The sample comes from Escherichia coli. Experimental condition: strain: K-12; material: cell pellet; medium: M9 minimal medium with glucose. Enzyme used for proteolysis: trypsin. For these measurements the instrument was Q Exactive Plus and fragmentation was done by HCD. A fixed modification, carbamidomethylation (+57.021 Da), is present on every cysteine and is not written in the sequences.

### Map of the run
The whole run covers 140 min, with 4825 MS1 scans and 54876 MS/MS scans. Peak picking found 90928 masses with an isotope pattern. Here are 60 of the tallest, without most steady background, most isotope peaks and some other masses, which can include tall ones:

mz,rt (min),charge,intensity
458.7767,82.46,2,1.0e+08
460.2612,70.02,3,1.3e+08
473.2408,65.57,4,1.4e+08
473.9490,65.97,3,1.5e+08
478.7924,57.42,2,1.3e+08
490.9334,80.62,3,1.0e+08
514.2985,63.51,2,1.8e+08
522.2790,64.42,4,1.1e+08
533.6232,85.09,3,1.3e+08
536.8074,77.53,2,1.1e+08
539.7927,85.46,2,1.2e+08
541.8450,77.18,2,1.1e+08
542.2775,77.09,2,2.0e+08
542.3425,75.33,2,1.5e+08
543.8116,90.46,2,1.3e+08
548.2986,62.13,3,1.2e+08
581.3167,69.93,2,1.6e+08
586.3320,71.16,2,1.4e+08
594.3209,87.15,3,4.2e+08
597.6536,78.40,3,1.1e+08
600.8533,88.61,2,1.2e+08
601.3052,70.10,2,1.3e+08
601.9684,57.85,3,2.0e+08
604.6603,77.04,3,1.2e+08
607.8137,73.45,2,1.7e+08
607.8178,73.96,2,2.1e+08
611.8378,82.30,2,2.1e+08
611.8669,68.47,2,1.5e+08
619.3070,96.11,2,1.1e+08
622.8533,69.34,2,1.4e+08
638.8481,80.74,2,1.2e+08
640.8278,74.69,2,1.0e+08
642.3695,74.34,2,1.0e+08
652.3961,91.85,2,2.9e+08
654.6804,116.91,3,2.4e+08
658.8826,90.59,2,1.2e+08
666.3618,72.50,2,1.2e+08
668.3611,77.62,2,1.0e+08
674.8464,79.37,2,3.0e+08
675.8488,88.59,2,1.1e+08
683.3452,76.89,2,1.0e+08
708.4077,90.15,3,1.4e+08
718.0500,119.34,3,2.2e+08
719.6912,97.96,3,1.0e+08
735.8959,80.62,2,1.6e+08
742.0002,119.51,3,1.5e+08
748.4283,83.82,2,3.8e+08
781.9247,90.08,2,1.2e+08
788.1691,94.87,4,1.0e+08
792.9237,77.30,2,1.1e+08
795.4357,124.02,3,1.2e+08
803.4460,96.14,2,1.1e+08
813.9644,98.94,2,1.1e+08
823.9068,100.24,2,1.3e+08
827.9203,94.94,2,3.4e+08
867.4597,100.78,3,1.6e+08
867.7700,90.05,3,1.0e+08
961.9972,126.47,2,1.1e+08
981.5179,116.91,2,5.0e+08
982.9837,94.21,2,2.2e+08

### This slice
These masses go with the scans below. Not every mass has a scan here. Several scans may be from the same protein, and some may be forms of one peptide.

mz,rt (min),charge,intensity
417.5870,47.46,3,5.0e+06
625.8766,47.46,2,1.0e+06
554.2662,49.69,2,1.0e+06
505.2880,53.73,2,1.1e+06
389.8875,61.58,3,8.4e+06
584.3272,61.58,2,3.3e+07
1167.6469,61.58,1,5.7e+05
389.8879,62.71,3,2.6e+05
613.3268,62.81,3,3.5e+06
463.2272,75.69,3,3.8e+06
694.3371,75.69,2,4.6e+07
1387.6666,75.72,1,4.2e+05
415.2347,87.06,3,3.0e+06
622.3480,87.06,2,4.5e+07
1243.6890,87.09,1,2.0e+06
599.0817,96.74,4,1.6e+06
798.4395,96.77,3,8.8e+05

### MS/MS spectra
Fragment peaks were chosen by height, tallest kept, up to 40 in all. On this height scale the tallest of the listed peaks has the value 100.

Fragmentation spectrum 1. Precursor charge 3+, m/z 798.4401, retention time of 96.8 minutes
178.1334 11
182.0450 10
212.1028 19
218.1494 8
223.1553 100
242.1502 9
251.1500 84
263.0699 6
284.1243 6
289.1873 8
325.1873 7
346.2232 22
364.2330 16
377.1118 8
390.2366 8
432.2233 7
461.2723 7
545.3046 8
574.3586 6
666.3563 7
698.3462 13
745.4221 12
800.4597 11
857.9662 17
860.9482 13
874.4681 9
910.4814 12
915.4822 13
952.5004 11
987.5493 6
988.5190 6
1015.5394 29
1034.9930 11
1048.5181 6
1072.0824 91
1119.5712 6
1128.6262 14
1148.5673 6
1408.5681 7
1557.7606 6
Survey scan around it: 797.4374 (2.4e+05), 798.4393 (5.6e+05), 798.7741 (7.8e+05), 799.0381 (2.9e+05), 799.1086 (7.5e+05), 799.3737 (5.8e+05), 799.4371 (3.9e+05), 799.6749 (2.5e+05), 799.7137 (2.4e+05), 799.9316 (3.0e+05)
Ion assignments: y2 = 218.1494, y3 = 289.1873, y4 = 390.2366, y5 = 461.2723, y6 = 574.3586, y15²⁺ = 800.4597, y16²⁺ = 857.9662, y17²⁺ = 915.4822, y19²⁺ = 1015.5394, y20²⁺ = 1072.0824, y21²⁺ = 1128.6262, b2 = 251.1500, b3 = 364.2330, b15²⁺ = 860.9482, b16²⁺ = 910.4814, b3-H2O = 346.2232, a2 = 223.1553
Rank 1: HIISIN(+0.98)DLSRDDLNLVLATAAK
Posterior probability: 0.98

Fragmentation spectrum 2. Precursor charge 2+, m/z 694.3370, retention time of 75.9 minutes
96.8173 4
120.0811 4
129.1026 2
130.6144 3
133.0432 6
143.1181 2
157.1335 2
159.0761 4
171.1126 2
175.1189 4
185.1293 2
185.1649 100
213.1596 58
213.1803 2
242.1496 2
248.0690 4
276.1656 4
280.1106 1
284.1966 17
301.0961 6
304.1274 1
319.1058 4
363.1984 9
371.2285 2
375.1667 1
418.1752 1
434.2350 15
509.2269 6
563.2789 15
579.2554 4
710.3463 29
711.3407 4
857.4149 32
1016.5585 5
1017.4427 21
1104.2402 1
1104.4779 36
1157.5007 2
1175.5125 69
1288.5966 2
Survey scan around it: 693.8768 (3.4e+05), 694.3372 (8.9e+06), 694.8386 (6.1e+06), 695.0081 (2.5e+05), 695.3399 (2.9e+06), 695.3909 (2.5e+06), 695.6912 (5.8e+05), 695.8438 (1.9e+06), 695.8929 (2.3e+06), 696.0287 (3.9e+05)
Ion assignments: y1 = 175.1189, y2 = 276.1656, y3 = 363.1984, y4 = 434.2350, y5 = 563.2789, y6 = 710.3463, y7 = 857.4149, y8 = 1017.4427, y8²⁺ = 509.2269, y9 = 1104.4779, y10 = 1175.5125, y11 = 1288.5966, b2 = 213.1596, b3 = 284.1966, b4 = 371.2285, y10-H2O = 1157.5007, y10-H2O²⁺ = 579.2554, a2 = 185.1649, int(IA-CO) = 157.1335, int(AS) = 159.0761, int(IA) = 185.1293, int(SC) = 248.0690, int(ASC-H2O) = 301.0961, int(ASC) = 319.1058, imm F = 120.0811, imm C(cam) = 133.0432
Rank 1: VIASCFFEASTR
Posterior probability: 0.99

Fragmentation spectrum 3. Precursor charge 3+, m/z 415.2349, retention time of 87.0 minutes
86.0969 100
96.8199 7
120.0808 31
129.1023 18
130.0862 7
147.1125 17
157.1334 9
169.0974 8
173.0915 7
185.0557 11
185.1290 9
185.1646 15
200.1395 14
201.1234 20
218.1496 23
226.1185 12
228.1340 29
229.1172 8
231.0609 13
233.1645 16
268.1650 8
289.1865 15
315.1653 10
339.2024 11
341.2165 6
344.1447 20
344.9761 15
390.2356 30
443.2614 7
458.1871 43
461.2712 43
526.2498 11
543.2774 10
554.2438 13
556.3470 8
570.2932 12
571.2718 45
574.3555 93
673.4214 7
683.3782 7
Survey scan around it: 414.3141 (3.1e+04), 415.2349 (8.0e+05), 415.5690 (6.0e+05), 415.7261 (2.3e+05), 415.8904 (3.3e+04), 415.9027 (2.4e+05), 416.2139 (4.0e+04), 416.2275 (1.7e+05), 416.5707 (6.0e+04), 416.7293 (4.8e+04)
Relative to scan 1, this peptide measures about 1149.62 Da lighter. The peaks in common include scan 1's y2, y3, y4, y5 and y6.
Ion assignments: y1 = 147.1125, y2 = 218.1496, y3 = 289.1865, y4 = 390.2356, y5 = 461.2712, y6 = 574.3555, y7 = 673.4214, b2 = 231.0609, b3 = 344.1447, b4 = 458.1871, b5 = 571.2718, y1-H2O = 129.1023, y1-NH3 = 130.0862, y2-H2O = 200.1395, y2-NH3 = 201.1234, y5-H2O = 443.2614, y6-H2O = 556.3470, b5-NH3 = 554.2438, a5 = 543.2774, int(LA-CO) = 157.1334, int(AT) = 173.0915, int(LA) = 185.1290, int(LN) = 228.1340, int(DL) = 229.1172, int(ATAA) = 315.1653, int(LNL) = 341.2165, imm L/I = 86.0969
Rank 1: DDLNLVLATAAK
Posterior probability: 0.99

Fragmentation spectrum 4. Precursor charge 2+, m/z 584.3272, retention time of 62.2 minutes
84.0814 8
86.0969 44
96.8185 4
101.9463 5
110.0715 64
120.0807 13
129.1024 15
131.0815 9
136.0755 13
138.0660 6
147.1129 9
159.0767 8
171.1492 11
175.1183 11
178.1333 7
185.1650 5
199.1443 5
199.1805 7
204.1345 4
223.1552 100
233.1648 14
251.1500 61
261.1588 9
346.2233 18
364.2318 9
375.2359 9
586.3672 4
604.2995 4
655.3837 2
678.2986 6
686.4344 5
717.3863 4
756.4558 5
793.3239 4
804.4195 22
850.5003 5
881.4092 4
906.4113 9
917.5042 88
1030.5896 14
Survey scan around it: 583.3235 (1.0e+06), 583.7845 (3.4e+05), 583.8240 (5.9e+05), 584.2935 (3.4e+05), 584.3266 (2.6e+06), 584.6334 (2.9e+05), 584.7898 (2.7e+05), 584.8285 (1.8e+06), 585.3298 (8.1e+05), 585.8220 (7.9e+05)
Ion assignments: y1 = 175.1183, y3 = 375.2359, y5 = 604.2995, y6 = 717.3863, y7 = 804.4195, y8 = 917.5042, y9 = 1030.5896, b2 = 251.1500, b3 = 364.2318, b3-H2O = 346.2233, a2 = 223.1552, imm L/I = 86.0969, imm H = 110.0715
Rank 1: HIISINDLSR
Posterior probability: 0.99

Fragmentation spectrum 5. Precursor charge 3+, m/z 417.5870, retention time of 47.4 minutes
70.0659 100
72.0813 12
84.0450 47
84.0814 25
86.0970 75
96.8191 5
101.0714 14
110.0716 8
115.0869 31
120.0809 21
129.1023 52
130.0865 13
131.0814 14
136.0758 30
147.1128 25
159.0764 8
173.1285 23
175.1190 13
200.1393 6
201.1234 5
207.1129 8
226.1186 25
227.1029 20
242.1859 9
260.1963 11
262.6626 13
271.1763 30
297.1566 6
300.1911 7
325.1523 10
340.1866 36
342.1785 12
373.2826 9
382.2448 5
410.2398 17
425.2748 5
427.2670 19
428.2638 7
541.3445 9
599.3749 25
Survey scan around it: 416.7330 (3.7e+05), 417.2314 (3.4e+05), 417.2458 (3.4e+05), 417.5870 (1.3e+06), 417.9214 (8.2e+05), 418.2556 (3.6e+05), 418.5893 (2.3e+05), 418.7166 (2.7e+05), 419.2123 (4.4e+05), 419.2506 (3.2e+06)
Ion assignments: y1 = 147.1128, y2 = 260.1963, y3 = 373.2826, y5 = 599.3749, y5²⁺ = 300.1911, b2 = 242.1859, b4 = 427.2670, b5²⁺ = 262.6626, y1-H2O = 129.1023, y1-NH3 = 130.0865, b4-NH3 = 410.2398, int(PEL) = 340.1866, imm P = 70.0659, imm E-H2O = 84.0450, imm K-NH3 = 84.0814, imm L/I = 86.0970, imm Q = 101.0714
Rank 1: LKANPQPELLK
Posterior probability: 0.99

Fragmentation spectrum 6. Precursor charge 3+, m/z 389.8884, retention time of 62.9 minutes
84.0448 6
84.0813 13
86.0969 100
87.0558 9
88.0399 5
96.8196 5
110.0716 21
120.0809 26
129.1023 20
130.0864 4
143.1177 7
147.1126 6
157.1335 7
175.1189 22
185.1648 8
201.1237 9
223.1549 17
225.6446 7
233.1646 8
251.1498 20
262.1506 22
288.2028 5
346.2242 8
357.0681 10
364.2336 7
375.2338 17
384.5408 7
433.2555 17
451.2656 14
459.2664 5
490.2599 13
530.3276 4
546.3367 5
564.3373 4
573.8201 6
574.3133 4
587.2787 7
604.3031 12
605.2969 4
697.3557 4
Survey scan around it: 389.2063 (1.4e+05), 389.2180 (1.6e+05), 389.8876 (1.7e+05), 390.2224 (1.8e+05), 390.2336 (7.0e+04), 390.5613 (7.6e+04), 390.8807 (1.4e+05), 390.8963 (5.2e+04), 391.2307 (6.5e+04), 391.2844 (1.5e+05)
Same neutral mass as scan 4, in a different charge state. Shared peaks include that scan's b2, b3, y1, y3 and y5.
Ion assignments: y1 = 175.1189, y2 = 262.1506, y3 = 375.2338, y4 = 490.2599, y5 = 604.3031, b2 = 251.1498, b3 = 364.2336, b4 = 451.2656, y5-NH3 = 587.2787, b3-H2O = 346.2242, b4-H2O = 433.2555, b5-H2O = 546.3367, a2 = 223.1549, int(IS) = 201.1237, imm L/I = 86.0969, imm N = 87.0558, imm D = 88.0399, imm H = 110.0716
Rank 1: HIISINDLSR
Posterior probability: 0.99

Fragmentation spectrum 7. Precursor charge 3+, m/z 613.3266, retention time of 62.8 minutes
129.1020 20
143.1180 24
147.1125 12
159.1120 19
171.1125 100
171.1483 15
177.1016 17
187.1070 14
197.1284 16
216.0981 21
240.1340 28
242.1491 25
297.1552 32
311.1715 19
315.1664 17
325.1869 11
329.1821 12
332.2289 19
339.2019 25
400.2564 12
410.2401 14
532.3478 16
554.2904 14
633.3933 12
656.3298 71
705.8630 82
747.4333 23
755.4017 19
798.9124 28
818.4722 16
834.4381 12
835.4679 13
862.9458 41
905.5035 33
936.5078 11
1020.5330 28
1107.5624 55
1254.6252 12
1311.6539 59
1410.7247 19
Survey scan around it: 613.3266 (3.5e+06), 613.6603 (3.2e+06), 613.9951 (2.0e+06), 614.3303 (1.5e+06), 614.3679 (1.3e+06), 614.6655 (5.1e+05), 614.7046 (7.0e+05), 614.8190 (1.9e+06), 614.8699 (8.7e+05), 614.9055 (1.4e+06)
Ion assignments: y1 = 147.1125, y3 = 332.2289, y5 = 532.3478, y6 = 633.3933, y7 = 747.4333, y8 = 818.4722, y9 = 905.5035, y10 = 1020.5330, y11 = 1107.5624, y11²⁺ = 554.2904, y12 = 1254.6252, y13 = 1311.6539, y13²⁺ = 656.3298, y14 = 1410.7247, y14²⁺ = 705.8630, y15²⁺ = 755.4017, y16²⁺ = 798.9124, y17²⁺ = 834.4381, y18²⁺ = 862.9458, b2 = 171.1125, b3 = 242.1491, b4 = 329.1821, y1-H2O = 129.1020, b4-H2O = 311.1715, b5-H2O = 410.2401, a2 = 143.1180, int(SV-CO) = 159.1120, int(SV) = 187.1070, int(NT) = 216.0981, int(GASV) = 315.1664
Rank 1: LGASVVGFSDSANTSLGKK
Posterior probability: 0.99

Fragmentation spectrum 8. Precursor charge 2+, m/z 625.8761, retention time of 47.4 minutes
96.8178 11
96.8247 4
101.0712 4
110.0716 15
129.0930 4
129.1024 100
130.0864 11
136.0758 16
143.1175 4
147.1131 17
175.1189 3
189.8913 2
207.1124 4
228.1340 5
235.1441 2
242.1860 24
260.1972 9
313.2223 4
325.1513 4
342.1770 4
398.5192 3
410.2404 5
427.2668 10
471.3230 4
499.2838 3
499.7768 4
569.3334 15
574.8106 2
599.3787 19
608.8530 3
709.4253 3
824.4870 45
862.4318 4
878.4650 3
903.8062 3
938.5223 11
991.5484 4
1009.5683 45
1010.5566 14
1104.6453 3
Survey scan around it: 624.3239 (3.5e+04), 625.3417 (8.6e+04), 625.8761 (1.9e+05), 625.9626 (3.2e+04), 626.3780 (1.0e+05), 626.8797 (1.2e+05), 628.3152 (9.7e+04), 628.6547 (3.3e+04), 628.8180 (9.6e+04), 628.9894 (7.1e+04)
The same neutral mass as scan 5, at another charge and at about the same time. Shared peaks include scan 5's b2, b4, y1, y2 and y5.
Ion assignments: y1 = 147.1131, y2 = 260.1972, y5 = 599.3787, y7 = 824.4870, y8 = 938.5223, y9 = 1009.5683, y10²⁺ = 569.3334, b2 = 242.1860, b3 = 313.2223, b4 = 427.2668, b8 = 878.4650, b9 = 991.5484, b10 = 1104.6453, y1-H2O = 129.1024, y1-NH3 = 130.0864, y6-H2O = 709.4253, b4-NH3 = 410.2404, imm Q = 101.0712
Rank 1: LKANPQPELLK
Posterior probability: 0.99

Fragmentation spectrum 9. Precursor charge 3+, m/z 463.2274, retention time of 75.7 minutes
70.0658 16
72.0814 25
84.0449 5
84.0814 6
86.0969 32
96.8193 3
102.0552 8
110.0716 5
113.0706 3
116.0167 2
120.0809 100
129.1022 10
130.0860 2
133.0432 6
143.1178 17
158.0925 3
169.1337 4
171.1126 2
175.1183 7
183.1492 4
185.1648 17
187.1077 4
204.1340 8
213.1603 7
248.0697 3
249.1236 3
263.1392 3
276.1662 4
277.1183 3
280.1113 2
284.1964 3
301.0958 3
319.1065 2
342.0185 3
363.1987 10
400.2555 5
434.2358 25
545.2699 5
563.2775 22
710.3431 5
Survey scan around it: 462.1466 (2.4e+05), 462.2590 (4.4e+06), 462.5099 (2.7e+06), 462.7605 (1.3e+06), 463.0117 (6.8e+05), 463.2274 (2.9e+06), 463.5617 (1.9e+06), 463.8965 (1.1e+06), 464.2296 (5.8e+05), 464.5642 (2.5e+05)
Same neutral mass as scan 2, in a different charge state and at about the same time. The peaks in common include scan 2's b2, b3, y1, y2, y3, y4, y5 and y6.
Ion assignments: y1 = 175.1183, y2 = 276.1662, y3 = 363.1987, y4 = 434.2358, y5 = 563.2775, y6 = 710.3431, b2 = 213.1603, b3 = 284.1964, y1-NH3 = 158.0925, y5-H2O = 545.2699, a2 = 185.1648, int(SC) = 248.0697, int(FE-CO) = 249.1236, int(FE) = 277.1183, int(ASC-H2O) = 301.0958, int(ASC) = 319.1065, imm V = 72.0814, imm E-H2O = 84.0449, imm L/I = 86.0969, imm E = 102.0552, imm F = 120.0809, imm C(cam) = 133.0432
Rank 1: VIASCFFEASTR
Posterior probability: 0.99

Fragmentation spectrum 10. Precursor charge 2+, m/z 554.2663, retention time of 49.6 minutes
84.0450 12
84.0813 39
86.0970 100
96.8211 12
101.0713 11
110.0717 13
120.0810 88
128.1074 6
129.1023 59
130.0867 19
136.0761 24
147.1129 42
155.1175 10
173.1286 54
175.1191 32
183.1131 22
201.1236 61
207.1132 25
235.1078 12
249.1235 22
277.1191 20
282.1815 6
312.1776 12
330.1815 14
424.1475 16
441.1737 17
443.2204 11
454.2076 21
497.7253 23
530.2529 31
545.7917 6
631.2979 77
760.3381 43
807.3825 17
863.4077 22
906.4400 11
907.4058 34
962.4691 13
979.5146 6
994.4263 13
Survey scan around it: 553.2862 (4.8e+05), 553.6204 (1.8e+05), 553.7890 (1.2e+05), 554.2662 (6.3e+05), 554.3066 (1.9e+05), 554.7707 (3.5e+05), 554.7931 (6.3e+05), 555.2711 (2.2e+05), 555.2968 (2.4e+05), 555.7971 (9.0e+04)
Ion assignments: y1 = 175.1191, y2 = 312.1776, y3 = 443.2204, y4 = 530.2529, y5 = 631.2979, y6 = 760.3381, y7 = 907.4058, y7²⁺ = 454.2076, y8 = 994.4263, y8²⁺ = 497.7253, b2 = 201.1236, b2-H2O = 183.1131, b3-H2O = 330.1815, a2 = 173.1286, int(SF-CO) = 207.1132, int(SF) = 235.1078, int(FE-CO) = 249.1235, int(FE) = 277.1191, imm E-H2O = 84.0450, imm L/I = 86.0970, imm H = 110.0717, imm F = 120.0810
Rank 1: LSFETSMHR
Posterior probability: 0.99

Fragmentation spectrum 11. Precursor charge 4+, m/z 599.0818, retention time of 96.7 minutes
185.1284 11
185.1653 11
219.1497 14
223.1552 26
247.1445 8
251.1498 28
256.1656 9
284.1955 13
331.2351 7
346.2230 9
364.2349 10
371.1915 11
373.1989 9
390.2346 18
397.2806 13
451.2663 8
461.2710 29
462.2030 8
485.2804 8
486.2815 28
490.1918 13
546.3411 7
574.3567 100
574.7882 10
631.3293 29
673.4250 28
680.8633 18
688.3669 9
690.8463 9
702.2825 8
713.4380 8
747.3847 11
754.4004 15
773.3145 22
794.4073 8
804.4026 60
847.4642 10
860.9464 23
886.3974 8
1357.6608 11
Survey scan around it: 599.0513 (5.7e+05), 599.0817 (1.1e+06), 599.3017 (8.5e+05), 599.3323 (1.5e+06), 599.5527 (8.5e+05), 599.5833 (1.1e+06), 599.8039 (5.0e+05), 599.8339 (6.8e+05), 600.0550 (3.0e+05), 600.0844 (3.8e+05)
Same neutral mass as scan 1, in a different charge state and at about the same time. The peaks in common include that scan's b2, b3, b15²⁺, y4, y5 and y6.
Ion assignments: y4 = 390.2346, y5 = 461.2710, y6 = 574.3567, y7 = 673.4250, b2 = 251.1498, b3 = 364.2349, b4 = 451.2663, b7 = 794.4073, b12²⁺ = 690.8463, b13²⁺ = 747.3847, b14²⁺ = 804.4026, b15²⁺ = 860.9464, b3-H2O = 346.2230, b5-H2O = 546.3411, a2 = 223.1552, int(LA) = 185.1284, int(VLA) = 284.1955, int(LVLA) = 397.2806
Rank 1: HIISIN(+0.98)DLSRDDLNLVLATAAK
Posterior probability: 0.95

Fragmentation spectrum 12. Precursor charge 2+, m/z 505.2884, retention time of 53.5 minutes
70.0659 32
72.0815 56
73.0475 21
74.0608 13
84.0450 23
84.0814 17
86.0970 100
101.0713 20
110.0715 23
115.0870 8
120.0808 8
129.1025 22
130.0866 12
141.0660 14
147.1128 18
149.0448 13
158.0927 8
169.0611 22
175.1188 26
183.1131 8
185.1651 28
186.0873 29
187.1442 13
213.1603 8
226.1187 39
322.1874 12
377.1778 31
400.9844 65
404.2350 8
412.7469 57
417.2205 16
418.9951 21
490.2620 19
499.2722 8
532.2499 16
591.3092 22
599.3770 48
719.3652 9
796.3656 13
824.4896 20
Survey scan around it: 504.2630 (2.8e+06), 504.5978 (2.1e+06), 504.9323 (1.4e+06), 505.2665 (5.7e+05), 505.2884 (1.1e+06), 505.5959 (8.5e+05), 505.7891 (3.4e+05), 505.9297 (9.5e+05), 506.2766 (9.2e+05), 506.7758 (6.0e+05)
Compared with scan 8, the neutral mass is about 241.18 Da lighter. Recurring here: scan 8's y1, y5 and y7. Moved by the same mass: that scan's b4 to 186.0873 (b2 here).
Ion assignments: y1 = 147.1128, y5 = 599.3770, y7 = 824.4896, y7²⁺ = 412.7469, b2 = 186.0873, y1-H2O = 129.1025, y1-NH3 = 130.0866, y7-NH3²⁺ = 404.2350, b2-NH3 = 169.0611, a2 = 158.0927, imm P = 70.0659, imm E-H2O = 84.0450, imm K-NH3 = 84.0814, imm L/I = 86.0970, imm Q = 101.0713
Rank 1: ANPQPELLK
Posterior probability: 0.90

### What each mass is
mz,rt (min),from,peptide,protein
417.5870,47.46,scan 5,LKANPQPELLK,pyrB
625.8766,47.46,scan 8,LKANPQPELLK,pyrB
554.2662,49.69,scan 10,LSFETSMHR,pyrB
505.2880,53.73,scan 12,ANPQPELLK,pyrB
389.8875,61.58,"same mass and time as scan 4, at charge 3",HIISINDLSR,pyrB
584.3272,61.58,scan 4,HIISINDLSR,pyrB
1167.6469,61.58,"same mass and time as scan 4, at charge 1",HIISINDLSR,pyrB
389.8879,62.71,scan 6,HIISINDLSR,pyrB
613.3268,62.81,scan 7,LGASVVGFSDSANTSLGKK,pyrB
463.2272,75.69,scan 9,VIASCFFEASTR,pyrB
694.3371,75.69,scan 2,VIASCFFEASTR,pyrB
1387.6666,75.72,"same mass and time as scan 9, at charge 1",VIASCFFEASTR,pyrB
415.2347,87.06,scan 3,DDLNLVLATAAK,pyrB
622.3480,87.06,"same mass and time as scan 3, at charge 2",DDLNLVLATAAK,pyrB
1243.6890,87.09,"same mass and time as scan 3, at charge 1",DDLNLVLATAAK,pyrB
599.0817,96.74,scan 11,HIISIN(+0.98)DLSRDDLNLVLATAAK,pyrB
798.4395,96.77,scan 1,HIISIN(+0.98)DLSRDDLNLVLATAAK,pyrB

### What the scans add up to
- Scans 1, 2, 3, 4, 5, 6, 7, 8, 9, 10, 11 and 12: 8 peptides of Aspartate carbamoyltransferase catalytic subunit (pyrB, P0A788). These scans cover residues 9-41, 44-55 and 58-85 of its 311 residues.